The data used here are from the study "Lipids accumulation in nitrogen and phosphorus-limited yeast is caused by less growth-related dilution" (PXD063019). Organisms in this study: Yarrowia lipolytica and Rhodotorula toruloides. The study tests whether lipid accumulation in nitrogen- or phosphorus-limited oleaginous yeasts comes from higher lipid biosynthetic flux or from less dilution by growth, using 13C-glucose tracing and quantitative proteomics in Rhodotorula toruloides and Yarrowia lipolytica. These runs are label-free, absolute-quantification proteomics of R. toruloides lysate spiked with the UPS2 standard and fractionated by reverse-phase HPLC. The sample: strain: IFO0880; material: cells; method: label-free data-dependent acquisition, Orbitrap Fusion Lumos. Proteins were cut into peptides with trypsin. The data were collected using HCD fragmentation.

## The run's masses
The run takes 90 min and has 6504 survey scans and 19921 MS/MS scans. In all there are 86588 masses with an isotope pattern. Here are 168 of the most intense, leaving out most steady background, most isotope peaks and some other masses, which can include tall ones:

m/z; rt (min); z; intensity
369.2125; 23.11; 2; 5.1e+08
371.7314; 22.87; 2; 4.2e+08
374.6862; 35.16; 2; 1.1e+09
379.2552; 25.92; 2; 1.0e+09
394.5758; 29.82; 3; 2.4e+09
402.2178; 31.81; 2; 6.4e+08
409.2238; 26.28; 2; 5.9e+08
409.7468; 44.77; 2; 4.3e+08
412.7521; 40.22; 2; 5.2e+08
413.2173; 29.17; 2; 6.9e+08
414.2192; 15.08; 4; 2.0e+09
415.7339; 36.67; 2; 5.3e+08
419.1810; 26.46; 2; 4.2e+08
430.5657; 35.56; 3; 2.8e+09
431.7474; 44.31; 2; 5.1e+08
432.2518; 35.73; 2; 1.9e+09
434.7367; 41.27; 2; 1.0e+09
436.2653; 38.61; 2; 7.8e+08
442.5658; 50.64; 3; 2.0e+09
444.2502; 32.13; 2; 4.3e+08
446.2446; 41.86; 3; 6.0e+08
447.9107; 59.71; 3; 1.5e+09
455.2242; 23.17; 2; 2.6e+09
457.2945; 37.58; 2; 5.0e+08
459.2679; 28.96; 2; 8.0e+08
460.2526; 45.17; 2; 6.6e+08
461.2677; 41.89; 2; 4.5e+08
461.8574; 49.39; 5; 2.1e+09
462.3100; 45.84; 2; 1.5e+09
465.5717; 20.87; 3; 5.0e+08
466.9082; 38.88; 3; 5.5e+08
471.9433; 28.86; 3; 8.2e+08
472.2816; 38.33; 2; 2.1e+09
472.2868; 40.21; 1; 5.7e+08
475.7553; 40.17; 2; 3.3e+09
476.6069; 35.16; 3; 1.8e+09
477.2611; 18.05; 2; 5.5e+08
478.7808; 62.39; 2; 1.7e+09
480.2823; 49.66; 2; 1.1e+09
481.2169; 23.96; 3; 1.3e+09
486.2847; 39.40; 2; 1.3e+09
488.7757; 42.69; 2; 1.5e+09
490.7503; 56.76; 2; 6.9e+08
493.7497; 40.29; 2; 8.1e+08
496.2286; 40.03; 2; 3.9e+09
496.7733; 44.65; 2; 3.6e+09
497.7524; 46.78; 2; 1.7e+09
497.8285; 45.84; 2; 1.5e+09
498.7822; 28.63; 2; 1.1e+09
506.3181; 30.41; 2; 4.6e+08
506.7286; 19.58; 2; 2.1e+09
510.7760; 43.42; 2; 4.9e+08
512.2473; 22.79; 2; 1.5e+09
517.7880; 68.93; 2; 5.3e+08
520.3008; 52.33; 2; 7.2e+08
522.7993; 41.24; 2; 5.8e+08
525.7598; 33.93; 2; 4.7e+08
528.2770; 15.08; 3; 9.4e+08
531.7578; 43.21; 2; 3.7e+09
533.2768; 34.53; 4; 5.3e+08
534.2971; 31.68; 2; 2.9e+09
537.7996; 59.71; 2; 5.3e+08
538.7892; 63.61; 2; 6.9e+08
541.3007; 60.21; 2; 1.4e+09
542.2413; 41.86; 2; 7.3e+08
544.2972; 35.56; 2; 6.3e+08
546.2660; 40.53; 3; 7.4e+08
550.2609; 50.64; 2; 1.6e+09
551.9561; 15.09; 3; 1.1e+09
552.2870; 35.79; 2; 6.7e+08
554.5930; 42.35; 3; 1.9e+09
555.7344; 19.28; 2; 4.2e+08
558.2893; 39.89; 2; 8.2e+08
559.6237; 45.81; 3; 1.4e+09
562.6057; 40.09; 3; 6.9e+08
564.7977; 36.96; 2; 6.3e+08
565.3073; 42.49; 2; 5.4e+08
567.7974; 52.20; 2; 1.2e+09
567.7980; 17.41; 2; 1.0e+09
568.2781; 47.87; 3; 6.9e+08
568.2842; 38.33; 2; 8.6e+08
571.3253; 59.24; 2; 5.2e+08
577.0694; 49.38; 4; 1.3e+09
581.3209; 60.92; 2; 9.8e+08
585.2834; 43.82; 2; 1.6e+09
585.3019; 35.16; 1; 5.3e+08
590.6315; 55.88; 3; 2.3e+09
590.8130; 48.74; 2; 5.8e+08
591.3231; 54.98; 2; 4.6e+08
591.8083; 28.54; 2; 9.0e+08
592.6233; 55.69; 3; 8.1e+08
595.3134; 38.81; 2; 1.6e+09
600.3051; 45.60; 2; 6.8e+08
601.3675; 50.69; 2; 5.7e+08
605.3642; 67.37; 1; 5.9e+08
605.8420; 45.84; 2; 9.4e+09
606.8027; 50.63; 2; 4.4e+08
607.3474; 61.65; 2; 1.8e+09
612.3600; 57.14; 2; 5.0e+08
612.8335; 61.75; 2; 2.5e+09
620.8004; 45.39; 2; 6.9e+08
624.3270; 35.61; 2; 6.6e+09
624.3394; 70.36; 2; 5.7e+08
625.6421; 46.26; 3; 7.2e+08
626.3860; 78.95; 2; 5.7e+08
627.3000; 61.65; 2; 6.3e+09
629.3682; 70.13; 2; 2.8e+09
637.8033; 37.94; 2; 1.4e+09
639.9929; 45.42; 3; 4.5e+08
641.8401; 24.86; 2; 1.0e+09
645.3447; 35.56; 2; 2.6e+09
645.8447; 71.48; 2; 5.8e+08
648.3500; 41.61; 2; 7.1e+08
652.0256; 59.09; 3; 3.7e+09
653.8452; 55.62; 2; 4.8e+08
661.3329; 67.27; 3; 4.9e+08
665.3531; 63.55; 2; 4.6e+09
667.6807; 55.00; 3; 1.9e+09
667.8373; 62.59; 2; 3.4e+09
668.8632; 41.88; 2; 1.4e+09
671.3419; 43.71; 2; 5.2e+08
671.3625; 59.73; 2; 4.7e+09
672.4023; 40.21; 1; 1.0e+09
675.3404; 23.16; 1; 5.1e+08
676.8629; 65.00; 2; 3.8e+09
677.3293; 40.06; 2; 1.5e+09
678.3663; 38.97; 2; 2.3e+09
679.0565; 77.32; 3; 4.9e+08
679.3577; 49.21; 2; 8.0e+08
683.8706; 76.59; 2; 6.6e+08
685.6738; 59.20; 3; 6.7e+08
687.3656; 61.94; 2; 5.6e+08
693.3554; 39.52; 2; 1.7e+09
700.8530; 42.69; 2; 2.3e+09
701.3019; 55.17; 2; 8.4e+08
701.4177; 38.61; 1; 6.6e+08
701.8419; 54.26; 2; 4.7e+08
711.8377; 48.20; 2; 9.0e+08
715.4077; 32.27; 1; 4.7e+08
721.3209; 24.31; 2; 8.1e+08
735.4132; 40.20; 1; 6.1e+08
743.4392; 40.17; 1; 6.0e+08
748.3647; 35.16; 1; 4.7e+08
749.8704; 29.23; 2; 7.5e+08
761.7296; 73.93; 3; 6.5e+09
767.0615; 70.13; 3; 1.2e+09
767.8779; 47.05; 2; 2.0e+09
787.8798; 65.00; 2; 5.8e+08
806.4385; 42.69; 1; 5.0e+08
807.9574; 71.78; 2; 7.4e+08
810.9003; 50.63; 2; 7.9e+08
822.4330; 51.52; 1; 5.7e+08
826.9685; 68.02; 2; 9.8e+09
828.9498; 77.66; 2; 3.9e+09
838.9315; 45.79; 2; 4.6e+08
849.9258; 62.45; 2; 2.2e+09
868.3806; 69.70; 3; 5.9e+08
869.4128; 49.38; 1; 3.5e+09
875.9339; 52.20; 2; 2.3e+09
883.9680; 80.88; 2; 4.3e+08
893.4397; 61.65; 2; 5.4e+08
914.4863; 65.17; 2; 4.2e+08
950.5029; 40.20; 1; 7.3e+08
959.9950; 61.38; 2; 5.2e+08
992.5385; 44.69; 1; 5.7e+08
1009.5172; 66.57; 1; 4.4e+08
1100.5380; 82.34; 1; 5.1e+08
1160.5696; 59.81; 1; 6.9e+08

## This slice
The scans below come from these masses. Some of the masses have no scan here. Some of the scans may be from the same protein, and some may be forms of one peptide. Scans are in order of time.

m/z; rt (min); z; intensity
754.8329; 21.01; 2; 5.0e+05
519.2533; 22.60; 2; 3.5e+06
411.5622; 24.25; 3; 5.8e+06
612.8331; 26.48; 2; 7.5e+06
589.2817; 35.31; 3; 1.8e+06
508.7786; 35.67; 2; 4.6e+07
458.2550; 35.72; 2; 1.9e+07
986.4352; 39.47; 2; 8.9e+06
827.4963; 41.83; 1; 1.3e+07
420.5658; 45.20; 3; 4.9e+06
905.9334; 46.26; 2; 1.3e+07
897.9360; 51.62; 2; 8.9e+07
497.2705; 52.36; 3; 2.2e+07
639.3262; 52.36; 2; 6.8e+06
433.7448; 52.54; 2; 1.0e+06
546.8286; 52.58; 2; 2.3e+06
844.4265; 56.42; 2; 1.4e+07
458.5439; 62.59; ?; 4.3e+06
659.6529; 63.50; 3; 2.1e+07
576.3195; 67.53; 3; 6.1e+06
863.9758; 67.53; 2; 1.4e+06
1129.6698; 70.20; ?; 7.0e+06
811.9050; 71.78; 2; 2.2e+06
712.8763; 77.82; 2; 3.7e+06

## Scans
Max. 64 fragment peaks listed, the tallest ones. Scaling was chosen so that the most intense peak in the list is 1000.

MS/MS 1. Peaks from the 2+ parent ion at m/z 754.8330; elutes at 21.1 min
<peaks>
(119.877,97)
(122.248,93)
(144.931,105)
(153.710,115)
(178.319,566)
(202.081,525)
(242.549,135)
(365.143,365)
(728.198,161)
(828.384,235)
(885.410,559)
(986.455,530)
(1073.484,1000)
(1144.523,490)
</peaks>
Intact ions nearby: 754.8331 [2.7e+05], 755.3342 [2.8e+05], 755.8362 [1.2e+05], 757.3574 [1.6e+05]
What it could be:
  SNYASTGTSSTNYR (confidence 0.90)
From: Cell wall surface anchor family protein (FGENESH: predicted gene_12.136, A0A0K3CNQ7)
Annotation:
<peaks>
(119.877,97) [?]
(122.248,93) [?]
(144.931,105) [?]
(153.710,115) [?]
(178.319,566) [?]
(202.081,525) [b2]
(242.549,135) [?]
(365.143,365) [b3]
(728.198,161) [?]
(828.384,235) [y7]
(885.410,559) [y8]
(986.455,530) [y9]
(1073.484,1000) [y10]
(1144.523,490) [y11]
</peaks>

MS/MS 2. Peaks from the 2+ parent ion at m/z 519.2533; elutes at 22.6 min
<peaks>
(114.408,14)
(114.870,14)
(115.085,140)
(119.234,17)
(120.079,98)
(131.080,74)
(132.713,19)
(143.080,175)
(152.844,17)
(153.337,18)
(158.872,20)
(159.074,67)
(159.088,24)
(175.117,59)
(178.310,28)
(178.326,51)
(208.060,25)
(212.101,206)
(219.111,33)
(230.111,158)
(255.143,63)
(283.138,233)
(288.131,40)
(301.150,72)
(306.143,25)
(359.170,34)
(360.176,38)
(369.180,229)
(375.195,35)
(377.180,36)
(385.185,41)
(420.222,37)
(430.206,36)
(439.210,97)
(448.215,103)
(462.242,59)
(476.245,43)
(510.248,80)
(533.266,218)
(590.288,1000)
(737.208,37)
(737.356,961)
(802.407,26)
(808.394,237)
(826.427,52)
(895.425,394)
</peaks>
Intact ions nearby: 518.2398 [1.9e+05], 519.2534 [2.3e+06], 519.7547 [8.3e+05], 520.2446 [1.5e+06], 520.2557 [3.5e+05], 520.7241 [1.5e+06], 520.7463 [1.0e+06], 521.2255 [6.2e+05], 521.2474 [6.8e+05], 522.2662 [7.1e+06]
What it could be:
  AASAFGGTAER (confidence 0.99)
From: Cell wall surface anchor family protein (FGENESH: predicted gene_12.136, A0A0K3CNQ7)
Annotation:
<peaks>
(114.408,14) [?]
(114.870,14) [?]
(115.085,140) [a2]
(119.234,17) [?]
(120.079,98) [immonium F]
(131.080,74) [AS-28 internal]
(132.713,19) [?]
(143.080,175) [b2]
(152.844,17) [?]
(153.337,18) [?]
(158.872,20) [?]
(159.074,67) [AS internal]
(159.088,24) [?]
(175.117,59) [y1]
(178.310,28) [?]
(178.326,51) [?]
(208.060,25) [?]
(212.101,206) [b3-18]
(219.111,33) [AF internal]
(230.111,158) [b3]
(255.143,63) [?]
(283.138,233) [b4-18]
(288.131,40) [SAF-18 internal]
(301.150,72) [b4]
(306.143,25) [SAF internal]
(359.170,34) [?]
(360.176,38) [y7-18(2+)]
(369.180,229) [y7(2+)]
(375.195,35) [y3]
(377.180,36) [ASAF internal]
(385.185,41) [?]
(420.222,37) [a5]
(430.206,36) [b5-18]
(439.210,97) [y9-18(2+)]
(448.215,103) [b5]
(462.242,59) [?]
(476.245,43) [y4]
(510.248,80) [p-18(2+)]
(533.266,218) [y5]
(590.288,1000) [y6]
(737.208,37) [?]
(737.356,961) [y7]
(802.407,26) [?]
(808.394,237) [y8]
(826.427,52) [?]
(895.425,394) [y9]
</peaks>

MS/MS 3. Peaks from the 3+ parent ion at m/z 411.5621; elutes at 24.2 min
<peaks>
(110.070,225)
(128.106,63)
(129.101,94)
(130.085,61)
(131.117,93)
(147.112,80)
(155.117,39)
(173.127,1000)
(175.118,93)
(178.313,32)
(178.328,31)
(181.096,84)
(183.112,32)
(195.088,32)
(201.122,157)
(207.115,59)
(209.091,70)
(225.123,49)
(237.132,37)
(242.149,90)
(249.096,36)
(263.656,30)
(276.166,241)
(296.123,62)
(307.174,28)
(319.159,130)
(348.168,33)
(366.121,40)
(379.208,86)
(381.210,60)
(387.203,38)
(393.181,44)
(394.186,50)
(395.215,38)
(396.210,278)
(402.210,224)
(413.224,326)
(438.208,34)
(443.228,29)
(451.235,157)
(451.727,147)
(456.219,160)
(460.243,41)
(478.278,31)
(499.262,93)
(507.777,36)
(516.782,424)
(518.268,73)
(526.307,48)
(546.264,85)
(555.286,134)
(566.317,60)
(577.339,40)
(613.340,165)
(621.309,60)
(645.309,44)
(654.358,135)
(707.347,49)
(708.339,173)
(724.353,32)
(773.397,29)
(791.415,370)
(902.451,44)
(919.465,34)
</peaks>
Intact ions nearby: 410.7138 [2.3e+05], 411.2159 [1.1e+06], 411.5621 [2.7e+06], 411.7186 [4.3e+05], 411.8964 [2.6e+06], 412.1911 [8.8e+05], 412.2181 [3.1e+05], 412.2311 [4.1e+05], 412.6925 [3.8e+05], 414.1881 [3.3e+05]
What it could be:
  TVLQHVVHGDK (confidence 0.99)
From: BY PROTMAP: gi|472581008|gb|EMS18769.1| iron complex transport system ATP-binding protein [Rhodosporidium toruloides NP11] (FGENESH: predicted gene_9.19, A0A0K3CJI3)
Annotation:
<peaks>
(110.070,225) [immonium H]
(128.106,63) [?]
(129.101,94) [y1-18]
(130.085,61) [y1-17]
(131.117,93) [?]
(147.112,80) [y1]
(155.117,39) [?]
(173.127,1000) [a2]
(175.118,93) [?]
(178.313,32) [?]
(178.328,31) [?]
(181.096,84) [?]
(183.112,32) [b2-18]
(195.088,32) [HG internal]
(201.122,157) [b2]
(207.115,59) [?]
(209.091,70) [?]
(225.123,49) [?]
(237.132,37) [HV internal]
(242.149,90) [LQ internal]
(249.096,36) [?]
(263.656,30) [?]
(276.166,241) [?]
(296.123,62) [?]
(307.174,28) [?]
(319.159,130) [y3]
(348.168,33) [?]
(366.121,40) [?]
(379.208,86) [LQH internal]
(381.210,60) [?]
(387.203,38) [y7-18(2+)]
(393.181,44) [?]
(394.186,50) [?]
(395.215,38) [?]
(396.210,278) [y7(2+)]
(402.210,224) [?]
(413.224,326) [?]
(438.208,34) [y4-18]
(443.228,29) [?]
(451.235,157) [y8-18(2+)]
(451.727,147) [y8-17(2+)]
(456.219,160) [y4]
(460.243,41) [y8(2+)]
(478.278,31) [VLQH internal]
(499.262,93) [?]
(507.777,36) [y9-18(2+)]
(516.782,424) [y9(2+)]
(518.268,73) [?]
(526.307,48) [?]
(546.264,85) [?]
(555.286,134) [y5]
(566.317,60) [y10(2+)]
(577.339,40) [?]
(613.340,165) [?]
(621.309,60) [?]
(645.309,44) [?]
(654.358,135) [y6]
(707.347,49) [?]
(708.339,173) [?]
(724.353,32) [?]
(773.397,29) [y7-18]
(791.415,370) [y7]
(902.451,44) [y8-17]
(919.465,34) [y8]
</peaks>

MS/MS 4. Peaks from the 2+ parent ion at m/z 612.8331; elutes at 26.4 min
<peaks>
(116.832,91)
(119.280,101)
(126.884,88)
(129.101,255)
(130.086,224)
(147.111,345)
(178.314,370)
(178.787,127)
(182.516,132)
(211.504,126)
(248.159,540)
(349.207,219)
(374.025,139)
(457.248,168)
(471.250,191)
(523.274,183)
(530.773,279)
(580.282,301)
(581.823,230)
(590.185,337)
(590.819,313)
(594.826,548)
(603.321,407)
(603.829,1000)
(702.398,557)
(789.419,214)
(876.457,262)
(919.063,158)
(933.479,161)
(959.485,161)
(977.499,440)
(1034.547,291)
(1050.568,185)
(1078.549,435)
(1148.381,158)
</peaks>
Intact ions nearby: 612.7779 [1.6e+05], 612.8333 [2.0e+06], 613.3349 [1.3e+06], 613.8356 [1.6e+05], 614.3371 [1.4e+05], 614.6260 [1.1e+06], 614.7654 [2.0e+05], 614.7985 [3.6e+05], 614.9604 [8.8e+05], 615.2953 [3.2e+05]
What it could be:
  RMTTLVSSTTK (confidence 0.95)
From: Cell wall surface anchor family protein (FGENESH: predicted gene_12.136, A0A0K3CNQ7)
Annotation:
<peaks>
(116.832,91) [?]
(119.280,101) [?]
(126.884,88) [?]
(129.101,255) [y1-18]
(130.086,224) [y1-17]
(147.111,345) [y1]
(178.314,370) [?]
(178.787,127) [?]
(182.516,132) [?]
(211.504,126) [?]
(248.159,540) [y2]
(349.207,219) [y3]
(374.025,139) [?]
(457.248,168) [?]
(471.250,191) [?]
(523.274,183) [y5]
(530.773,279) [b10-18(2+)]
(580.282,301) [?]
(581.823,230) [?]
(590.185,337) [?]
(590.819,313) [?]
(594.826,548) [?]
(603.321,407) [b5]
(603.829,1000) [p-18(2+)]
(702.398,557) [b6]
(789.419,214) [b7]
(876.457,262) [b8]
(919.063,158) [?]
(933.479,161) [?]
(959.485,161) [b9-18]
(977.499,440) [b9]
(1034.547,291) [?]
(1050.568,185) [?]
(1078.549,435) [b10]
(1148.381,158) [?]
</peaks>

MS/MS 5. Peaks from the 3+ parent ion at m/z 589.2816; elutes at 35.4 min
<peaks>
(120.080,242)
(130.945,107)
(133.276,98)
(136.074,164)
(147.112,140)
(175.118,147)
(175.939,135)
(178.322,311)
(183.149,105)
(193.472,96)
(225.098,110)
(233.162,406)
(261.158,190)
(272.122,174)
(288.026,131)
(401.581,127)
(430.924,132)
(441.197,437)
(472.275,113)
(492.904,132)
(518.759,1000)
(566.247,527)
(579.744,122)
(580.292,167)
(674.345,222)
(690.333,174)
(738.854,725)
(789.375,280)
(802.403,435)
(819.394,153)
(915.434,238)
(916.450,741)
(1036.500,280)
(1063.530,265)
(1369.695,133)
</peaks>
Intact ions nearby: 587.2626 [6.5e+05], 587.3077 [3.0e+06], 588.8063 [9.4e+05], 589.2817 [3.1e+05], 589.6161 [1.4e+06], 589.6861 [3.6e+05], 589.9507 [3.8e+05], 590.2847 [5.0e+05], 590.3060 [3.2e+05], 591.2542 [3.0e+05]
What it could be:
  STTPLDDPHQSSIPDR (confidence 0.90)
From: Cell wall surface anchor family protein (FGENESH: predicted gene_12.136, A0A0K3CNQ7)
Annotation:
<peaks>
(120.080,242) [?]
(130.945,107) [?]
(133.276,98) [?]
(136.074,164) [?]
(147.112,140) [?]
(175.118,147) [y1]
(175.939,135) [?]
(178.322,311) [?]
(183.149,105) [?]
(193.472,96) [?]
(225.098,110) [?]
(233.162,406) [?]
(261.158,190) [?]
(272.122,174) [b3-18]
(288.026,131) [?]
(401.581,127) [?]
(430.924,132) [?]
(441.197,437) [PLDD internal]
(472.275,113) [?]
(492.904,132) [y13(3+)]
(518.759,1000) [y9(2+)]
(566.247,527) [?]
(579.744,122) [?]
(580.292,167) [?]
(674.345,222) [y6]
(690.333,174) [b13(2+)]
(738.854,725) [b14(2+)]
(789.375,280) [y14(2+)]
(802.403,435) [y7]
(819.394,153) [?]
(915.434,238) [?]
(916.450,741) [?]
(1036.500,280) [y9]
(1063.530,265) [?]
(1369.695,133) [?]
</peaks>

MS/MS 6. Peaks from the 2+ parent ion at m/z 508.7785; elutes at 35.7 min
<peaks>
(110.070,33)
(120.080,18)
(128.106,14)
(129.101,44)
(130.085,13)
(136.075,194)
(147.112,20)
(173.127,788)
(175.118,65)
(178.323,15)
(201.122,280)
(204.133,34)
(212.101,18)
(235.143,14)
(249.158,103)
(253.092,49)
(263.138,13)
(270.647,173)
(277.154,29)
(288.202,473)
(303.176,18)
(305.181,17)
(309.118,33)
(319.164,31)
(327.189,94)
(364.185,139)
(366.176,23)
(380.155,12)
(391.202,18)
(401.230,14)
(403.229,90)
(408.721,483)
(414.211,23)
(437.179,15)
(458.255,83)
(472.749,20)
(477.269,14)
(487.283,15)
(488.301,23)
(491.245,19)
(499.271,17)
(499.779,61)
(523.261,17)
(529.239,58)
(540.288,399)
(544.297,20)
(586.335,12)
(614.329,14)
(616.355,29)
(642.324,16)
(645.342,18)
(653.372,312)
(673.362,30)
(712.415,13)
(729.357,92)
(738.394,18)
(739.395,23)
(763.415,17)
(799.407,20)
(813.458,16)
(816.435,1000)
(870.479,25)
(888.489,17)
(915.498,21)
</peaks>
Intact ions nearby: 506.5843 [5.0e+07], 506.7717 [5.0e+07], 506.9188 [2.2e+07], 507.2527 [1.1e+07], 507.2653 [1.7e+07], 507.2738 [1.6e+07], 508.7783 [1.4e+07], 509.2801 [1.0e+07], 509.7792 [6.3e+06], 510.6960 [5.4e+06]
What it could be:
  TVYLHDLR (confidence 0.99)
From: RHTO0S13e04346g1_1 (RHTO0S_13e04346g, A0A061BAL4)
Annotation:
<peaks>
(110.070,33) [immonium H]
(120.080,18) [?]
(128.106,14) [?]
(129.101,44) [?]
(130.085,13) [?]
(136.075,194) [immonium Y]
(147.112,20) [?]
(173.127,788) [a2]
(175.118,65) [y1]
(178.323,15) [?]
(201.122,280) [b2]
(204.133,34) [?]
(212.101,18) [?]
(235.143,14) [VY-28 internal]
(249.158,103) [YL-28 internal]
(253.092,49) [HD internal]
(263.138,13) [VY internal]
(270.647,173) [y4(2+)]
(277.154,29) [YL internal]
(288.202,473) [y2]
(303.176,18) [?]
(305.181,17) [?]
(309.118,33) [?]
(319.164,31) [?]
(327.189,94) [y5(2+)]
(364.185,139) [b3]
(366.176,23) [LHD internal]
(380.155,12) [?]
(391.202,18) [?]
(401.230,14) [?]
(403.229,90) [y3]
(408.721,483) [y6(2+)]
(414.211,23) [YLH internal]
(437.179,15) [?]
(458.255,83) [y7(2+)]
(472.749,20) [?]
(477.269,14) [b4]
(487.283,15) [?]
(488.301,23) [?]
(491.245,19) [?]
(499.271,17) [?]
(499.779,61) [?]
(523.261,17) [y4-17]
(529.239,58) [YLHD internal]
(540.288,399) [y4]
(544.297,20) [?]
(586.335,12) [a5]
(614.329,14) [b5]
(616.355,29) [?]
(642.324,16) [?]
(645.342,18) [?]
(653.372,312) [y5]
(673.362,30) [?]
(712.415,13) [?]
(729.357,92) [b6]
(738.394,18) [?]
(739.395,23) [?]
(763.415,17) [?]
(799.407,20) [y6-17]
(813.458,16) [?]
(816.435,1000) [y6]
(870.479,25) [?]
(888.489,17) [?]
(915.498,21) [y7]
</peaks>

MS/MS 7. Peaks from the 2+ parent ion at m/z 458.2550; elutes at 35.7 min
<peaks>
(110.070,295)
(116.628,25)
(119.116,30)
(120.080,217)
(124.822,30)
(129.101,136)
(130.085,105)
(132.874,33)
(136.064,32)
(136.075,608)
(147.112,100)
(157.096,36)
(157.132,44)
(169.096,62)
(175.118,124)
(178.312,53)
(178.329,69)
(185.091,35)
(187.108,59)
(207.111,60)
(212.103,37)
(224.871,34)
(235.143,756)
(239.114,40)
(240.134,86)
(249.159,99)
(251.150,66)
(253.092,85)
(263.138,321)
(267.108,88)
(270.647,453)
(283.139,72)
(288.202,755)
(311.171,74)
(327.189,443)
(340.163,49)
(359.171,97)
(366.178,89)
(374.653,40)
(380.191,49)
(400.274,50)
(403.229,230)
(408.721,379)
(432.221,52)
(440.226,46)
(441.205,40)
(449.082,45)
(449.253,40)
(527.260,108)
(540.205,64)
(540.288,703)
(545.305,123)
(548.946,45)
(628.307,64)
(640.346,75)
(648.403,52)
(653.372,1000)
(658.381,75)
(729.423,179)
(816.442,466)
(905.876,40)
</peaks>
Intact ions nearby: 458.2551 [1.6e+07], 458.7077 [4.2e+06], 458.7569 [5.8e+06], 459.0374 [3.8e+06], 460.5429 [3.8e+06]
Against scan 6, this peptide measures about 101.05 Da lighter. The peaks in common include that scan's y1, y2, y3, y4, y4(2+), y5, y5(2+) and y6(2+). Shifted by that mass: scan 6's b3 to 263.138 (b2 here), b6 to 628.307 (b5 here).
What it could be:
  VYLHDLR (confidence 0.99)
From: RHTO0S13e04346g1_1 (RHTO0S_13e04346g, A0A061BAL4)
Annotation:
<peaks>
(110.070,295) [immonium H]
(116.628,25) [?]
(119.116,30) [?]
(120.080,217) [?]
(124.822,30) [?]
(129.101,136) [?]
(130.085,105) [?]
(132.874,33) [?]
(136.064,32) [?]
(136.075,608) [immonium Y]
(147.112,100) [?]
(157.096,36) [?]
(157.132,44) [?]
(169.096,62) [?]
(175.118,124) [y1]
(178.312,53) [?]
(178.329,69) [?]
(185.091,35) [?]
(187.108,59) [?]
(207.111,60) [?]
(212.103,37) [?]
(224.871,34) [?]
(235.143,756) [a2]
(239.114,40) [?]
(240.134,86) [?]
(249.159,99) [?]
(251.150,66) [LH internal]
(253.092,85) [HD internal]
(263.138,321) [b2]
(267.108,88) [?]
(270.647,453) [y4(2+)]
(283.139,72) [?]
(288.202,755) [y2]
(311.171,74) [?]
(327.189,443) [y5(2+)]
(340.163,49) [?]
(359.171,97) [?]
(366.178,89) [LHD internal]
(374.653,40) [?]
(380.191,49) [?]
(400.274,50) [?]
(403.229,230) [y3]
(408.721,379) [y6(2+)]
(432.221,52) [?]
(440.226,46) [?]
(441.205,40) [?]
(449.082,45) [?]
(449.253,40) [p-18(2+)]
(527.260,108) [?]
(540.205,64) [?]
(540.288,703) [y4]
(545.305,123) [?]
(548.946,45) [?]
(628.307,64) [b5]
(640.346,75) [?]
(648.403,52) [?]
(653.372,1000) [y5]
(658.381,75) [?]
(729.423,179) [?]
(816.442,466) [?]
(905.876,40) [?]
</peaks>

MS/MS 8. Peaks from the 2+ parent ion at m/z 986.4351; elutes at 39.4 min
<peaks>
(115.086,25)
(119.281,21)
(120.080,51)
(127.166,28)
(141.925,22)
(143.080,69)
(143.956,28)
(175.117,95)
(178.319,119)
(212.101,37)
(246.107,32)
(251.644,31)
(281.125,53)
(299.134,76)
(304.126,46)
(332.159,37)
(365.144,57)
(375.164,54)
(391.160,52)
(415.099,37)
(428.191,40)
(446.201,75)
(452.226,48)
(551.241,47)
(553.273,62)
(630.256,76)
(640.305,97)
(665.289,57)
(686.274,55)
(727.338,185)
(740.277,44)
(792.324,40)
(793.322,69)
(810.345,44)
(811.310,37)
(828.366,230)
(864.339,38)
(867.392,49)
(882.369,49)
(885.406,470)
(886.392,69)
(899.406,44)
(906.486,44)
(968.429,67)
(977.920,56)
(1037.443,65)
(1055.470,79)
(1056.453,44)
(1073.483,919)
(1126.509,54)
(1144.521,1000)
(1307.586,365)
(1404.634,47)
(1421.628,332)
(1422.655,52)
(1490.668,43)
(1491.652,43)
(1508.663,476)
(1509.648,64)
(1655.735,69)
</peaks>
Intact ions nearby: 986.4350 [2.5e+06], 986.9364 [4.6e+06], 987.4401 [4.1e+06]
Compared with scan 1, this peptide measures about 463.20 Da heavier. Shared peaks include that scan's y8, y10 and y11. Moved by the same mass: scan 1's b2 to 665.289 (b7 here).
What it could be:
  AASSFSNYASTGTSSTNYR (confidence 0.99)
From: Cell wall surface anchor family protein (FGENESH: predicted gene_12.136, A0A0K3CNQ7)
Annotation:
<peaks>
(115.086,25) [a2]
(119.281,21) [?]
(120.080,51) [immonium F]
(127.166,28) [?]
(141.925,22) [?]
(143.080,69) [b2]
(143.956,28) [?]
(175.117,95) [y1]
(178.319,119) [?]
(212.101,37) [b3-18]
(246.107,32) [ASS internal]
(251.644,31) [?]
(281.125,53) [?]
(299.134,76) [b4-18]
(304.126,46) [?]
(332.159,37) [?]
(365.144,57) [SNY internal]
(375.164,54) [?]
(391.160,52) [?]
(415.099,37) [?]
(428.191,40) [?]
(446.201,75) [b5-18]
(452.226,48) [y3]
(551.241,47) [b6]
(553.273,62) [y4]
(630.256,76) [?]
(640.305,97) [y5]
(665.289,57) [b7]
(686.274,55) [?]
(727.338,185) [y6]
(740.277,44) [?]
(792.324,40) [?]
(793.322,69) [?]
(810.345,44) [b8-18]
(811.310,37) [?]
(828.366,230) [?]
(864.339,38) [?]
(867.392,49) [y8-18]
(882.369,49) [b9-17]
(885.406,470) [y8]
(886.392,69) [?]
(899.406,44) [?]
(906.486,44) [?]
(968.429,67) [?]
(977.920,56) [p-17(2+)]
(1037.443,65) [?]
(1055.470,79) [y10-18]
(1056.453,44) [y10-17]
(1073.483,919) [y10]
(1126.509,54) [y11-18]
(1144.521,1000) [y11]
(1307.586,365) [y12]
(1404.634,47) [?]
(1421.628,332) [y13]
(1422.655,52) [?]
(1490.668,43) [y14-18]
(1491.652,43) [y14-17]
(1508.663,476) [y14]
(1509.648,64) [?]
(1655.735,69) [y15]
</peaks>

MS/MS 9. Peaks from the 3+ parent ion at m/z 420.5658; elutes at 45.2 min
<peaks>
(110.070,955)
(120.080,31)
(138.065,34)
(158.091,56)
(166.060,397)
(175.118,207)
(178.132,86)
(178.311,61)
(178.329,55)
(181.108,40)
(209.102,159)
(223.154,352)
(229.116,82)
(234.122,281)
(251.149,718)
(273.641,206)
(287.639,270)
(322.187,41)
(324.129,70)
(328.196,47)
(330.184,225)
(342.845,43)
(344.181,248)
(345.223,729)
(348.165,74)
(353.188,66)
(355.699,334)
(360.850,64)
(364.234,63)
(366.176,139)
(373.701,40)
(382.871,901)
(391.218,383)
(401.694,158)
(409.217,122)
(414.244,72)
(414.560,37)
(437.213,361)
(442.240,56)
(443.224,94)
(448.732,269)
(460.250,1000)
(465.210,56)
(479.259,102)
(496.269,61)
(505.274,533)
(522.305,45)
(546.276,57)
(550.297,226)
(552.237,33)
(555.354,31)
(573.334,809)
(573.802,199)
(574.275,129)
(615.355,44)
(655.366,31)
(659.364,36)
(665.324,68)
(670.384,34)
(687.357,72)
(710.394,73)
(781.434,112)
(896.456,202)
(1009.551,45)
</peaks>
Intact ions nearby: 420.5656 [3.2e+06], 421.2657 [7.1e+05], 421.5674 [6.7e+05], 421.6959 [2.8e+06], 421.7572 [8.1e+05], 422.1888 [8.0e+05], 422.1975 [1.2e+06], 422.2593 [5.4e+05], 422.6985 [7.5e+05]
What it could be:
  IHIDAHLN[Deamidated]GIR (confidence 0.99)
From: FGENESH: predicted gene_3.98 protein (FGENESH: predicted gene_3.98, A0A0K3CF28)
Annotation:
<peaks>
(110.070,955) [immonium H]
(120.080,31) [?]
(138.065,34) [?]
(158.091,56) [y1-17]
(166.060,397) [?]
(175.118,207) [y1]
(178.132,86) [?]
(178.311,61) [?]
(178.329,55) [?]
(181.108,40) [AH-28 internal]
(209.102,159) [AH internal]
(223.154,352) [a2]
(229.116,82) [ID internal]
(234.122,281) [?]
(251.149,718) [b2]
(273.641,206) [?]
(287.639,270) [?]
(322.187,41) [AHL internal]
(324.129,70) [DAH internal]
(328.196,47) [y3-17]
(330.184,225) [?]
(342.845,43) [?]
(344.181,248) [b6(2+)]
(345.223,729) [y3]
(348.165,74) [?]
(353.188,66) [?]
(355.699,334) [y6(2+)]
(360.850,64) [?]
(364.234,63) [b3]
(366.176,139) [HID internal]
(373.701,40) [?]
(382.871,901) [y10(3+)]
(391.218,383) [y7(2+)]
(401.694,158) [?]
(409.217,122) [?]
(414.244,72) [?]
(414.560,37) [p-18(3+)]
(437.213,361) [HIDA internal]
(442.240,56) [y4-18]
(443.224,94) [y4-17]
(448.732,269) [y8(2+)]
(460.250,1000) [y4]
(465.210,56) [?]
(479.259,102) [b4]
(496.269,61) [y9-18(2+)]
(505.274,533) [y9(2+)]
(522.305,45) [a5]
(546.276,57) [?]
(550.297,226) [b5]
(552.237,33) [?]
(555.354,31) [?]
(573.334,809) [y5]
(573.802,199) [y10(2+)]
(574.275,129) [?]
(615.355,44) [?]
(655.366,31) [?]
(659.364,36) [a6]
(665.324,68) [?]
(670.384,34) [?]
(687.357,72) [b6]
(710.394,73) [y6]
(781.434,112) [y7]
(896.456,202) [y8]
(1009.551,45) [?]
</peaks>

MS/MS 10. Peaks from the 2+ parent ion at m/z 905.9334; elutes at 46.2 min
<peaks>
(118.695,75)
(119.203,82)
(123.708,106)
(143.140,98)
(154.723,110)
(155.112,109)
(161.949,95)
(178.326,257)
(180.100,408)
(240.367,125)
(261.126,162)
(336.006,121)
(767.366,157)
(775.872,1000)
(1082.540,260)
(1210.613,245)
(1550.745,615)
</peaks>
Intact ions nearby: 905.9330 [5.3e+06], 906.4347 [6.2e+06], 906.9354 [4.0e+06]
What it could be:
  IM[Oxidation]PNEQGYVTTSIEGR (confidence 0.60)
  anything else (confidence 0.40)
From: RHTO0S13e04346g1_1 (RHTO0S_13e04346g, A0A061BAL4), if the peptide is right
Annotation:
<peaks>
(118.695,75) [?]
(119.203,82) [?]
(123.708,106) [?]
(143.140,98) [?]
(154.723,110) [?]
(155.112,109) [?]
(161.949,95) [?]
(178.326,257) [?]
(180.100,408) [?]
(240.367,125) [?]
(261.126,162) [b2]
(336.006,121) [?]
(767.366,157) [y14-17(2+)]
(775.872,1000) [y14(2+)]
(1082.540,260) [y10]
(1210.613,245) [y11]
(1550.745,615) [y14]
</peaks>

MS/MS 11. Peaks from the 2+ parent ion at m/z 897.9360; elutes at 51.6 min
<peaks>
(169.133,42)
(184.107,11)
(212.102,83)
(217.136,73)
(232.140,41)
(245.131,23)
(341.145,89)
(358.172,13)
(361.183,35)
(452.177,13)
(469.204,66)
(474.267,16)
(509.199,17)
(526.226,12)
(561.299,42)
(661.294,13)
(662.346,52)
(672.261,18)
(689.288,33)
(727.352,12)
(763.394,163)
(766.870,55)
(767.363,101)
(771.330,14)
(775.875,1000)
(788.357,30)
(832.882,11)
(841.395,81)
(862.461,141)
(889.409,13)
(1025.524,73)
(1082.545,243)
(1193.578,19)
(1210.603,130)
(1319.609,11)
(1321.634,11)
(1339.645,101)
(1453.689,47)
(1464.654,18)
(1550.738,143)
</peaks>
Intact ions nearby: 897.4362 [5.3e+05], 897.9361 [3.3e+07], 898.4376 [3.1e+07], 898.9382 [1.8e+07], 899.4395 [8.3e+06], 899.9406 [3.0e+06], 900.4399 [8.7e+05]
What it could be:
  IMPNEQGYVTTSIEGR (confidence 0.99)
From: RHTO0S13e04346g1_1 (RHTO0S_13e04346g, A0A061BAL4)
Annotation:
<peaks>
(169.133,42) [?]
(184.107,11) [PN-28 internal]
(212.102,83) [PN internal]
(217.136,73) [a2]
(232.140,41) [y2]
(245.131,23) [b2]
(341.145,89) [PNE internal]
(358.172,13) [?]
(361.183,35) [y3]
(452.177,13) [?]
(469.204,66) [PNEQ internal]
(474.267,16) [y4]
(509.199,17) [?]
(526.226,12) [PNEQG internal]
(561.299,42) [y5]
(661.294,13) [?]
(662.346,52) [y6]
(672.261,18) [?]
(689.288,33) [PNEQGY internal]
(727.352,12) [y13(2+)]
(763.394,163) [y7]
(766.870,55) [y14-18(2+)]
(767.363,101) [y14-17(2+)]
(771.330,14) [?]
(775.875,1000) [y14(2+)]
(788.357,30) [?]
(832.882,11) [y15-17(2+)]
(841.395,81) [y15(2+)]
(862.461,141) [y8]
(889.409,13) [?]
(1025.524,73) [y9]
(1082.545,243) [y10]
(1193.578,19) [y11-17]
(1210.603,130) [y11]
(1319.609,11) [?]
(1321.634,11) [?]
(1339.645,101) [y12]
(1453.689,47) [y13]
(1464.654,18) [?]
(1550.738,143) [y14]
</peaks>

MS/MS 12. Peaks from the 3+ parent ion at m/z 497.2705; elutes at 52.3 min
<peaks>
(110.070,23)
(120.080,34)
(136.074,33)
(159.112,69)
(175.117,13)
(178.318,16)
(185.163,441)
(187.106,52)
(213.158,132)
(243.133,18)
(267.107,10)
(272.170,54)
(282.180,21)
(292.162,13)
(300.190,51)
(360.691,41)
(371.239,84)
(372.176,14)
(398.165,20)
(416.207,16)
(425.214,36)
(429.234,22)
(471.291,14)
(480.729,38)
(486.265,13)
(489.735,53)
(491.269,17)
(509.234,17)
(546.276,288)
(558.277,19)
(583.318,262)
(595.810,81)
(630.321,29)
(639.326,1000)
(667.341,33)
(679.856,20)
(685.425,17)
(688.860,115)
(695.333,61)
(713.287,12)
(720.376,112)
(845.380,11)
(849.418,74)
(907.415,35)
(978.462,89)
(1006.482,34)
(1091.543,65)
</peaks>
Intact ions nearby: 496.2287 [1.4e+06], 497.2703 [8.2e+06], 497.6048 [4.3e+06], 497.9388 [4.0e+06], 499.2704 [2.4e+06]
What it could be:
  LVSVLEEHPDVPR (confidence 0.99)
From: FGENESH: predicted gene_3.98 protein (FGENESH: predicted gene_3.98, A0A0K3CF28)
Annotation:
<peaks>
(110.070,23) [immonium H]
(120.080,34) [?]
(136.074,33) [?]
(159.112,69) [VS-28 internal]
(175.117,13) [y1]
(178.318,16) [?]
(185.163,441) [a2]
(187.106,52) [VS internal]
(213.158,132) [b2]
(243.133,18) [LE internal]
(267.107,10) [EH internal]
(272.170,54) [y2]
(282.180,21) [b3-18]
(292.162,13) [y5(2+)]
(300.190,51) [b3]
(360.691,41) [y6(2+)]
(371.239,84) [y3]
(372.176,14) [LEE internal]
(398.165,20) [?]
(416.207,16) [y7-18(2+)]
(425.214,36) [y7(2+)]
(429.234,22) [SVLE internal]
(471.291,14) [?]
(480.729,38) [y8-18(2+)]
(486.265,13) [y4]
(489.735,53) [y8(2+)]
(491.269,17) [p-18(3+)]
(509.234,17) [LEEH internal]
(546.276,288) [y9(2+)]
(558.277,19) [?]
(583.318,262) [y5]
(595.810,81) [y10(2+)]
(630.321,29) [y11-18(2+)]
(639.326,1000) [y11(2+)]
(667.341,33) [?]
(679.856,20) [y12-18(2+)]
(685.425,17) [?]
(688.860,115) [y12(2+)]
(695.333,61) [?]
(713.287,12) [?]
(720.376,112) [y6]
(845.380,11) [?]
(849.418,74) [y7]
(907.415,35) [?]
(978.462,89) [y8]
(1006.482,34) [?]
(1091.543,65) [y9]
</peaks>

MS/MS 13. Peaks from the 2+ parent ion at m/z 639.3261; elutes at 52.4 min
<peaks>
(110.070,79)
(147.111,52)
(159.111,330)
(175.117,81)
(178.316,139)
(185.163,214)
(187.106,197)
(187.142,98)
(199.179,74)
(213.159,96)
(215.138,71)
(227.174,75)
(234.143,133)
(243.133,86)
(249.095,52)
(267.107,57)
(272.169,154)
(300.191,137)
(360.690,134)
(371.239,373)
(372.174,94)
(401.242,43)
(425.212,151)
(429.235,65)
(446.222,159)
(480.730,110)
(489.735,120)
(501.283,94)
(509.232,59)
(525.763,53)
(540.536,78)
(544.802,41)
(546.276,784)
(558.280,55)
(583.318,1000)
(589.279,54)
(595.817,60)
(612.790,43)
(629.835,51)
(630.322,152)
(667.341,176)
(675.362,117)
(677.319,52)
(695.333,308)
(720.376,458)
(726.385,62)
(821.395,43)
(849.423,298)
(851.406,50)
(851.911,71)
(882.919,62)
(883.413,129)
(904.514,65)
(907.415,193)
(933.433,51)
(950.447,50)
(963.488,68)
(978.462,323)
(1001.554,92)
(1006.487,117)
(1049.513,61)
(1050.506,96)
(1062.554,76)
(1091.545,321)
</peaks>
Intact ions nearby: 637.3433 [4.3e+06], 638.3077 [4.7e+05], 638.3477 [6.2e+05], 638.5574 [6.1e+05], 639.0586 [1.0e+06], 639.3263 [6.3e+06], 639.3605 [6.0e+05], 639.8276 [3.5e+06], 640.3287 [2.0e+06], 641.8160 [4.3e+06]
Compared with scan 12, the neutral mass is about 212.15 Da lighter. The two peak together, so the shorter may have broken off the longer in the ion source. Recurring here: that scan's y6(2+), y7, y7(2+), y8, y8(2+), y9, y9(2+) and y10(2+).
What it could be:
  SVLEEHPDVPR (confidence 0.99)
From: FGENESH: predicted gene_3.98 protein (FGENESH: predicted gene_3.98, A0A0K3CF28)
Annotation:
<peaks>
(110.070,79) [immonium H]
(147.111,52) [?]
(159.111,330) [a2]
(175.117,81) [y1]
(178.316,139) [?]
(185.163,214) [VL-28 internal]
(187.106,197) [b2]
(187.142,98) [?]
(199.179,74) [?]
(213.159,96) [VL internal]
(215.138,71) [LE-28 internal]
(227.174,75) [?]
(234.143,133) [?]
(243.133,86) [LE internal]
(249.095,52) [EH-18 internal]
(267.107,57) [EH internal]
(272.169,154) [y2]
(300.191,137) [b3]
(360.690,134) [y6(2+)]
(371.239,373) [y3]
(372.174,94) [LEE internal]
(401.242,43) [a4]
(425.212,151) [y7(2+)]
(429.235,65) [b4]
(446.222,159) [?]
(480.730,110) [y8-18(2+)]
(489.735,120) [y8(2+)]
(501.283,94) [?]
(509.232,59) [LEEH internal]
(525.763,53) [?]
(540.536,78) [?]
(544.802,41) [?]
(546.276,784) [y9(2+)]
(558.280,55) [b5]
(583.318,1000) [y5]
(589.279,54) [?]
(595.817,60) [y10(2+)]
(612.790,43) [?]
(629.835,51) [?]
(630.322,152) [p-18(2+)]
(667.341,176) [a6]
(675.362,117) [?]
(677.319,52) [b6-18]
(695.333,308) [b6]
(720.376,458) [y6]
(726.385,62) [?]
(821.395,43) [?]
(849.423,298) [y7]
(851.406,50) [?]
(851.911,71) [?]
(882.919,62) [?]
(883.413,129) [?]
(904.514,65) [?]
(907.415,193) [b8]
(933.433,51) [?]
(950.447,50) [?]
(963.488,68) [?]
(978.462,323) [y8]
(1001.554,92) [?]
(1006.487,117) [b9]
(1049.513,61) [?]
(1050.506,96) [?]
(1062.554,76) [?]
(1091.545,321) [y9]
</peaks>

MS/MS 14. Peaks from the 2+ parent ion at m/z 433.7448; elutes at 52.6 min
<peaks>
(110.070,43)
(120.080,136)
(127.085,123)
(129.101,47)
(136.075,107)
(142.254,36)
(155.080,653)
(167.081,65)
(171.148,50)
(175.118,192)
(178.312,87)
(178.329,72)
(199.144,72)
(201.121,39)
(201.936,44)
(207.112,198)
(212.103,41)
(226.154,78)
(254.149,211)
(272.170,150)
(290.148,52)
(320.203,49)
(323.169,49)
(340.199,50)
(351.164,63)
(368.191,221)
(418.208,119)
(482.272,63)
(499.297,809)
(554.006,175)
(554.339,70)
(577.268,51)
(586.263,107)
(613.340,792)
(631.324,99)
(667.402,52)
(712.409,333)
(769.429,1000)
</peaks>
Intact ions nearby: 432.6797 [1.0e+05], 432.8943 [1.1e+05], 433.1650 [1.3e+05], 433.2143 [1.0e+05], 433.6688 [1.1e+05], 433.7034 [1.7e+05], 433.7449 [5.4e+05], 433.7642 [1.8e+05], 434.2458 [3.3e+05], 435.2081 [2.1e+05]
What it could be:
  PGVNPNLR (confidence 0.99)
From: BY PROTMAP: gi|472581008|gb|EMS18769.1| iron complex transport system ATP-binding protein [Rhodosporidium toruloides NP11] (FGENESH: predicted gene_9.19, A0A0K3CJI3)
Annotation:
<peaks>
(110.070,43) [?]
(120.080,136) [?]
(127.085,123) [a2]
(129.101,47) [?]
(136.075,107) [?]
(142.254,36) [?]
(155.080,653) [b2]
(167.081,65) [?]
(171.148,50) [?]
(175.118,192) [y1]
(178.312,87) [?]
(178.329,72) [?]
(199.144,72) [?]
(201.121,39) [?]
(201.936,44) [?]
(207.112,198) [?]
(212.103,41) [NP internal]
(226.154,78) [a3]
(254.149,211) [b3]
(272.170,150) [?]
(290.148,52) [?]
(320.203,49) [?]
(323.169,49) [?]
(340.199,50) [a4]
(351.164,63) [b4-17]
(368.191,221) [b4]
(418.208,119) [?]
(482.272,63) [y4-17]
(499.297,809) [y4]
(554.006,175) [?]
(554.339,70) [?]
(577.268,51) [?]
(586.263,107) [?]
(613.340,792) [y5]
(631.324,99) [?]
(667.402,52) [?]
(712.409,333) [y6]
(769.429,1000) [y7]
</peaks>

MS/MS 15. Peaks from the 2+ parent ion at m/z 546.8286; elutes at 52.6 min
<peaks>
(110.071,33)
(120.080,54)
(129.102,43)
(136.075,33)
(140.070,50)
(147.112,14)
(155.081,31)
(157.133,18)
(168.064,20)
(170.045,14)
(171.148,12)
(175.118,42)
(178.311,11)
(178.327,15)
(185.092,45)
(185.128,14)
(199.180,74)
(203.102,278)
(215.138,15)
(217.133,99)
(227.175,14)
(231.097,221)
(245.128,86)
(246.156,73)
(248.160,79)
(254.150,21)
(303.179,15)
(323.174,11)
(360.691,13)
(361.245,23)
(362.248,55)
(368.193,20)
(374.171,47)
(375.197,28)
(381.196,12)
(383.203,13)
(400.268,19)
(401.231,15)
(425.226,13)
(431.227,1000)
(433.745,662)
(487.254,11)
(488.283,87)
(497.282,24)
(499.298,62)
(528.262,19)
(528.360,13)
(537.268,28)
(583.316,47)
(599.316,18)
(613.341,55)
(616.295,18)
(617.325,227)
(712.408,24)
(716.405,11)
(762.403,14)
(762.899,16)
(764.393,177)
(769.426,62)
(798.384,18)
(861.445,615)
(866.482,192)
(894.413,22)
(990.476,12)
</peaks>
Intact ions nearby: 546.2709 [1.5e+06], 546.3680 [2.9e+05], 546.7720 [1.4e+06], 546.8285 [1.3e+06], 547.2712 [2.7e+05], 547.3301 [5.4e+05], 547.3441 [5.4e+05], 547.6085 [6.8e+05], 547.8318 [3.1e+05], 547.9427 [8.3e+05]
Against scan 14, this peptide measures about 226.17 Da heavier. Recurring here: scan 14's y1, y4, y5, y6 and y7.
What it could be:
  LIPGVNPNLR (confidence 0.95)
From: BY PROTMAP: gi|472581008|gb|EMS18769.1| iron complex transport system ATP-binding protein [Rhodosporidium toruloides NP11] (FGENESH: predicted gene_9.19, A0A0K3CJI3)
Annotation:
<peaks>
(110.071,33) [?]
(120.080,54) [?]
(129.102,43) [?]
(136.075,33) [?]
(140.070,50) [?]
(147.112,14) [?]
(155.081,31) [?]
(157.133,18) [?]
(168.064,20) [?]
(170.045,14) [?]
(171.148,12) [?]
(175.118,42) [y1]
(178.311,11) [?]
(178.327,15) [?]
(185.092,45) [?]
(185.128,14) [?]
(199.180,74) [a2]
(203.102,278) [?]
(215.138,15) [?]
(217.133,99) [?]
(227.175,14) [b2]
(231.097,221) [?]
(245.128,86) [?]
(246.156,73) [?]
(248.160,79) [?]
(254.150,21) [PGV internal]
(303.179,15) [?]
(323.174,11) [?]
(360.691,13) [?]
(361.245,23) [?]
(362.248,55) [?]
(368.193,20) [PGVN internal]
(374.171,47) [?]
(375.197,28) [?]
(381.196,12) [?]
(383.203,13) [?]
(400.268,19) [?]
(401.231,15) [?]
(425.226,13) [?]
(431.227,1000) [?]
(433.745,662) [y8(2+)]
(487.254,11) [?]
(488.283,87) [?]
(497.282,24) [?]
(499.298,62) [y4]
(528.262,19) [?]
(528.360,13) [?]
(537.268,28) [?]
(583.316,47) [?]
(599.316,18) [?]
(613.341,55) [y5]
(616.295,18) [?]
(617.325,227) [?]
(712.408,24) [y6]
(716.405,11) [?]
(762.403,14) [?]
(762.899,16) [?]
(764.393,177) [?]
(769.426,62) [y7]
(798.384,18) [?]
(861.445,615) [?]
(866.482,192) [y8]
(894.413,22) [?]
(990.476,12) [?]
</peaks>

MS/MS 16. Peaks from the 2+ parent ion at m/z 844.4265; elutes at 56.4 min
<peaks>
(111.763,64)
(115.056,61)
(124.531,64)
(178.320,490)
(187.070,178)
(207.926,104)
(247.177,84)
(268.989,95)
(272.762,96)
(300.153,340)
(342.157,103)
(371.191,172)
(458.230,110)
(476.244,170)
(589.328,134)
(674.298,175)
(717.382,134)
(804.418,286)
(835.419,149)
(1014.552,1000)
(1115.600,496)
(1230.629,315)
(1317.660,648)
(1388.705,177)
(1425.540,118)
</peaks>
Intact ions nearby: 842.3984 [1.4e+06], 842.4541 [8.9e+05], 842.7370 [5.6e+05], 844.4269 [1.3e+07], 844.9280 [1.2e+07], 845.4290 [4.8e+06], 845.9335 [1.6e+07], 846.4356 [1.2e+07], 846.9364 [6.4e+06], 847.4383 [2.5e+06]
What it could be:
  GEIASDTPLSQLSGGQK (confidence 0.99)
From: BY PROTMAP: gi|472581008|gb|EMS18769.1| iron complex transport system ATP-binding protein [Rhodosporidium toruloides NP11] (FGENESH: predicted gene_9.19, A0A0K3CJI3)
Annotation:
<peaks>
(111.763,64) [?]
(115.056,61) [?]
(124.531,64) [?]
(178.320,490) [?]
(187.070,178) [b2]
(207.926,104) [?]
(247.177,84) [?]
(268.989,95) [?]
(272.762,96) [?]
(300.153,340) [b3]
(342.157,103) [?]
(371.191,172) [b4]
(458.230,110) [?]
(476.244,170) [y5]
(589.328,134) [y6]
(674.298,175) [b7]
(717.382,134) [y7]
(804.418,286) [y8]
(835.419,149) [p-18(2+)]
(1014.552,1000) [y10]
(1115.600,496) [y11]
(1230.629,315) [y12]
(1317.660,648) [y13]
(1388.705,177) [y14]
(1425.540,118) [?]
</peaks>

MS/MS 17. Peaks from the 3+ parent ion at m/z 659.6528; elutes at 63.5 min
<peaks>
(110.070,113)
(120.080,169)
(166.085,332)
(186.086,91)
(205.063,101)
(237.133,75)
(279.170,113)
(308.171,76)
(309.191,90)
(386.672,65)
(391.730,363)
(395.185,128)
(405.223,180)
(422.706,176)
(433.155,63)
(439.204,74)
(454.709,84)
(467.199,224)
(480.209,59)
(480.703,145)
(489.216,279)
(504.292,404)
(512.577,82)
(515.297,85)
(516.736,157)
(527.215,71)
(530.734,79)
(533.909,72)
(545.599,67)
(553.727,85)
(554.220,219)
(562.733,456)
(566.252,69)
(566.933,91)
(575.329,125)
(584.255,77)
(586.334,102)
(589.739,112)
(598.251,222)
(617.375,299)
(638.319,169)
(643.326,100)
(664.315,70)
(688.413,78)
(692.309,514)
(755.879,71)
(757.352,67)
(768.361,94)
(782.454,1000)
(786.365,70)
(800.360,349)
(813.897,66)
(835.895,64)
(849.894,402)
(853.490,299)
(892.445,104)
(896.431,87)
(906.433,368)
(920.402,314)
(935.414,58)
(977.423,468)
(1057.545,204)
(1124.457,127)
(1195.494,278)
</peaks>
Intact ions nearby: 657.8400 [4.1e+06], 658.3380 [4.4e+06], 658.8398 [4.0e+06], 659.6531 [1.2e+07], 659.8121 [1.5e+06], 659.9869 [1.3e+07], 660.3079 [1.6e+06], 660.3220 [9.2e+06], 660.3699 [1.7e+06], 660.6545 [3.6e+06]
What it could be: no reliable match

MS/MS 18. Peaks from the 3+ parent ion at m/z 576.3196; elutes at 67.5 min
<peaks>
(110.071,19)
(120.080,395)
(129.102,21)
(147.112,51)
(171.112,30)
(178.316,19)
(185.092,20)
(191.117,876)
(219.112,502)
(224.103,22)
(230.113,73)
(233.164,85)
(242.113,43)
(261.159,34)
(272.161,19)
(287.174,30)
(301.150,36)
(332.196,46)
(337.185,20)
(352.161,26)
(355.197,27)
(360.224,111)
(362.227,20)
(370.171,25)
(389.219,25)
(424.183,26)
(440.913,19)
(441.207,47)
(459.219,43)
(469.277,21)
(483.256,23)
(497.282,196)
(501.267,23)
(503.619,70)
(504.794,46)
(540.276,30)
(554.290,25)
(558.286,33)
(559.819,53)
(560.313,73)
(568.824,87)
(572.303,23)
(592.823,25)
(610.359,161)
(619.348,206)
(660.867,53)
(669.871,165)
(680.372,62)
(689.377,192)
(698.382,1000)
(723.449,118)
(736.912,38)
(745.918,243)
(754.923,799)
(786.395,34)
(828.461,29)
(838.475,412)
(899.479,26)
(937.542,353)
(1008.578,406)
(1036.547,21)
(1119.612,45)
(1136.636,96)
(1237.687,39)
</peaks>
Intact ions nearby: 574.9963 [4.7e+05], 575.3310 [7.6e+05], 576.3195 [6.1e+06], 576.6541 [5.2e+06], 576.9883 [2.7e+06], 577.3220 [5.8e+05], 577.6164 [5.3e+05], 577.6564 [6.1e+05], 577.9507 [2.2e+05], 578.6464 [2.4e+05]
What it could be:
  AFIGTTQAVDLIHGGVK (confidence 0.99)
From: FGENESH: predicted gene_3.98 protein (FGENESH: predicted gene_3.98, A0A0K3CF28)
Annotation:
<peaks>
(110.071,19) [immonium H]
(120.080,395) [immonium F]
(129.102,21) [y1-18]
(147.112,51) [y1]
(171.112,30) [IG internal]
(178.316,19) [?]
(185.092,20) [?]
(191.117,876) [a2]
(219.112,502) [b2]
(224.103,22) [?]
(230.113,73) [TQ internal]
(233.164,85) [FI-28 internal]
(242.113,43) [?]
(261.159,34) [FI internal]
(272.161,19) [IGT internal]
(287.174,30) [?]
(301.150,36) [TQA internal]
(332.196,46) [b3]
(337.185,20) [?]
(352.161,26) [?]
(355.197,27) [?]
(360.224,111) [y4]
(362.227,20) [y7(2+)]
(370.171,25) [?]
(389.219,25) [b4]
(424.183,26) [?]
(440.913,19) [?]
(441.207,47) [?]
(459.219,43) [?]
(469.277,21) [y9(2+)]
(483.256,23) [?]
(497.282,196) [y5]
(501.267,23) [?]
(503.619,70) [y15(3+)]
(504.794,46) [y10(2+)]
(540.276,30) [?]
(554.290,25) [?]
(558.286,33) [?]
(559.819,53) [y11-18(2+)]
(560.313,73) [y11-17(2+)]
(568.824,87) [y11(2+)]
(572.303,23) [?]
(592.823,25) [?]
(610.359,161) [y6]
(619.348,206) [y12(2+)]
(660.867,53) [y13-18(2+)]
(669.871,165) [y13(2+)]
(680.372,62) [?]
(689.377,192) [y14-18(2+)]
(698.382,1000) [y14(2+)]
(723.449,118) [y7]
(736.912,38) [?]
(745.918,243) [y15-18(2+)]
(754.923,799) [y15(2+)]
(786.395,34) [?]
(828.461,29) [y16(2+)]
(838.475,412) [y8]
(899.479,26) [?]
(937.542,353) [y9]
(1008.578,406) [y10]
(1036.547,21) [?]
(1119.612,45) [y11-17]
(1136.636,96) [y11]
(1237.687,39) [y12]
</peaks>

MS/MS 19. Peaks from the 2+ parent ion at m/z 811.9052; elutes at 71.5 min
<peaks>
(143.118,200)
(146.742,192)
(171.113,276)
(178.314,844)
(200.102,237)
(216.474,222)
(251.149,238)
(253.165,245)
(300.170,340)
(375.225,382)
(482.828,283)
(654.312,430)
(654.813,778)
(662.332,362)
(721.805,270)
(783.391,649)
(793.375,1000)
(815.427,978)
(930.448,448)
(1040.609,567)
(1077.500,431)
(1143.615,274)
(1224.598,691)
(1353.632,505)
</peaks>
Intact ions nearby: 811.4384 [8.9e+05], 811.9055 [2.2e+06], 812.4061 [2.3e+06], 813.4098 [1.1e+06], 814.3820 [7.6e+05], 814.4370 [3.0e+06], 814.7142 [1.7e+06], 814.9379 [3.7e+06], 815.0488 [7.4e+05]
What it could be:
  VAVEFFDPASDVQAK (confidence 0.90)
From: RHTO0S13e04346g1_1 (RHTO0S_13e04346g, A0A061BAL4)
Annotation:
<peaks>
(143.118,200) [a2]
(146.742,192) [?]
(171.113,276) [b2]
(178.314,844) [?]
(200.102,237) [?]
(216.474,222) [?]
(251.149,238) [?]
(253.165,245) [?]
(300.170,340) [?]
(375.225,382) [?]
(482.828,283) [?]
(654.312,430) [?]
(654.813,778) [?]
(662.332,362) [?]
(721.805,270) [?]
(783.391,649) [?]
(793.375,1000) [?]
(815.427,978) [y8]
(930.448,448) [y9]
(1040.609,567) [?]
(1077.500,431) [y10]
(1143.615,274) [?]
(1224.598,691) [y11]
(1353.632,505) [y12]
</peaks>

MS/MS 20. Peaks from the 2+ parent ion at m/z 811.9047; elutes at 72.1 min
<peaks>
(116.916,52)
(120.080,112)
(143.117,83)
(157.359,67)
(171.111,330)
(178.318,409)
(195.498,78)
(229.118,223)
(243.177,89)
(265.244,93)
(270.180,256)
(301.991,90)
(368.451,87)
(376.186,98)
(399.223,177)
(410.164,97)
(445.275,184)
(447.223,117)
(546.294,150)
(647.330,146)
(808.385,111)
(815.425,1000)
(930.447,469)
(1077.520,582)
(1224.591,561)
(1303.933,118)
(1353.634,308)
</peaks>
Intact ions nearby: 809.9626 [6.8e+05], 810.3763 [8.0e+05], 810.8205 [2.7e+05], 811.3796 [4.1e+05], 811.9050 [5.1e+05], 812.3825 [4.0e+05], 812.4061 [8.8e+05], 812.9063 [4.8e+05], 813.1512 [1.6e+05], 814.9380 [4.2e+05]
Same precursor as scan 19. The peaks in common include scan 19's b2, y8, y9, y10, y11 and y12.
What it could be:
  VAVEFFDPASDVQAK (confidence 0.99)
From: RHTO0S13e04346g1_1 (RHTO0S_13e04346g, A0A061BAL4)
Annotation:
<peaks>
(116.916,52) [?]
(120.080,112) [immonium F]
(143.117,83) [a2]
(157.359,67) [?]
(171.111,330) [b2]
(178.318,409) [?]
(195.498,78) [?]
(229.118,223) [VE internal]
(243.177,89) [?]
(265.244,93) [?]
(270.180,256) [b3]
(301.991,90) [?]
(368.451,87) [?]
(376.186,98) [VEF internal]
(399.223,177) [b4]
(410.164,97) [?]
(445.275,184) [y4]
(447.223,117) [AVEF internal]
(546.294,150) [b5]
(647.330,146) [y6]
(808.385,111) [b7]
(815.425,1000) [y8]
(930.447,469) [y9]
(1077.520,582) [y10]
(1224.591,561) [y11]
(1303.933,118) [?]
(1353.634,308) [y12]
</peaks>

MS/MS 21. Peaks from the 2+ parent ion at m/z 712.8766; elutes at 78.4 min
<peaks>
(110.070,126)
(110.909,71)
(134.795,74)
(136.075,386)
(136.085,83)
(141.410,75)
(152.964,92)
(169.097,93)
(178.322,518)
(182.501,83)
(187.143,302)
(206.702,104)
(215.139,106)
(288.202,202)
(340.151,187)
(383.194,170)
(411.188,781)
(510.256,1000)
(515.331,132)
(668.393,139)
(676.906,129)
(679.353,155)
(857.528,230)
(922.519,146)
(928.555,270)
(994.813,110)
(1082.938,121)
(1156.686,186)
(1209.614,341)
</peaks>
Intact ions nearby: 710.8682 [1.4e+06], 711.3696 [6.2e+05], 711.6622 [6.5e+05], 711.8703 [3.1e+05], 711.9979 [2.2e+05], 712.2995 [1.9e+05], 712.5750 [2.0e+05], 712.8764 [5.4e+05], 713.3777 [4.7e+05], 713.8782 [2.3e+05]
What it could be: none found

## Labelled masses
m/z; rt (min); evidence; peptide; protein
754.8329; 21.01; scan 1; SNYASTGTSSTNYR; Cell wall surface anchor family protein (A0A0K3CNQ7)
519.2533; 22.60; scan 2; AASAFGGTAER; Cell wall surface anchor family protein (A0A0K3CNQ7)
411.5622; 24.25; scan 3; TVLQHVVHGDK; BY PROTMAP: gi|472581008|gb|EMS18769.1| iron complex transport system ATP-binding protein [Rhodosporidium toruloides NP11] (A0A0K3CJI3)
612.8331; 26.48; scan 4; RMTTLVSSTTK; Cell wall surface anchor family protein (A0A0K3CNQ7)
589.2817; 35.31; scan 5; STTPLDDPHQSSIPDR; Cell wall surface anchor family protein (A0A0K3CNQ7)
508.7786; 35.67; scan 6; TVYLHDLR; RHTO0S13e04346g1_1 (A0A061BAL4)
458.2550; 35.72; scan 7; VYLHDLR; RHTO0S13e04346g1_1 (A0A061BAL4)
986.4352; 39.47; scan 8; AASSFSNYASTGTSSTNYR; Cell wall surface anchor family protein (A0A0K3CNQ7)
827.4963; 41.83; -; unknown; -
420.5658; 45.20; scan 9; IHIDAHLN[Deamidated]GIR; FGENESH: predicted gene_3.98 protein (A0A0K3CF28)
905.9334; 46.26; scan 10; IM[Oxidation]PNEQGYVTTSIEGR (uncertain); RHTO0S13e04346g1_1 (A0A061BAL4), if the peptide is right
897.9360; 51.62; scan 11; IMPNEQGYVTTSIEGR; RHTO0S13e04346g1_1 (A0A061BAL4)
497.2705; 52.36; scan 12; LVSVLEEHPDVPR; FGENESH: predicted gene_3.98 protein (A0A0K3CF28)
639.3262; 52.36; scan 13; SVLEEHPDVPR; FGENESH: predicted gene_3.98 protein (A0A0K3CF28)
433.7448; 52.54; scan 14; PGVNPNLR; BY PROTMAP: gi|472581008|gb|EMS18769.1| iron complex transport system ATP-binding protein [Rhodosporidium toruloides NP11] (A0A0K3CJI3)
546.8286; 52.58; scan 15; LIPGVNPNLR; BY PROTMAP: gi|472581008|gb|EMS18769.1| iron complex transport system ATP-binding protein [Rhodosporidium toruloides NP11] (A0A0K3CJI3)
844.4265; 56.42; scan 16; GEIASDTPLSQLSGGQK; BY PROTMAP: gi|472581008|gb|EMS18769.1| iron complex transport system ATP-binding protein [Rhodosporidium toruloides NP11] (A0A0K3CJI3)
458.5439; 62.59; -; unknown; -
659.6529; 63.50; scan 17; unknown; -
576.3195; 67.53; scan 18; AFIGTTQAVDLIHGGVK; FGENESH: predicted gene_3.98 protein (A0A0K3CF28)
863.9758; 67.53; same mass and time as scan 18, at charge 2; AFIGTTQAVDLIHGGVK; FGENESH: predicted gene_3.98 protein (A0A0K3CF28)
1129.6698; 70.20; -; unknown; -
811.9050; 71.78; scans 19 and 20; VAVEFFDPASDVQAK; RHTO0S13e04346g1_1 (A0A061BAL4)
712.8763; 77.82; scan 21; unknown; -

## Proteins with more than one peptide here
- Scans 1, 2, 4, 5 and 8: 5 peptides of Cell wall surface anchor family protein (FGENESH: predicted gene_12.136, A0A0K3CNQ7). These scans cover residues 441-475, 490-500 and 921-931 of its 1423 residues.
- Scans 3, 14, 15 and 16: 4 peptides of BY PROTMAP: gi|472581008|gb|EMS18769.1| iron complex transport system ATP-binding protein [Rhodosporidium toruloides NP11] (FGENESH: predicted gene_9.19, A0A0K3CJI3). These scans cover residues 85-94, 114-124 and 579-595 of its 719 residues.
- Scans 6, 7, 11, 19 and 20: 4 peptides of RHTO0S13e04346g1_1 (RHTO0S_13e04346g, A0A061BAL4). These scans cover residues 37-44 and 205-235 of its 348 residues. Scan 10 may belong here too.
- Scans 9, 12, 13 and 18: 4 peptides of FGENESH: predicted gene_3.98 protein (FGENESH: predicted gene_3.98, A0A0K3CF28). These scans cover residues 384-400, 886-898 and 1103-1113 of its 1128 residues.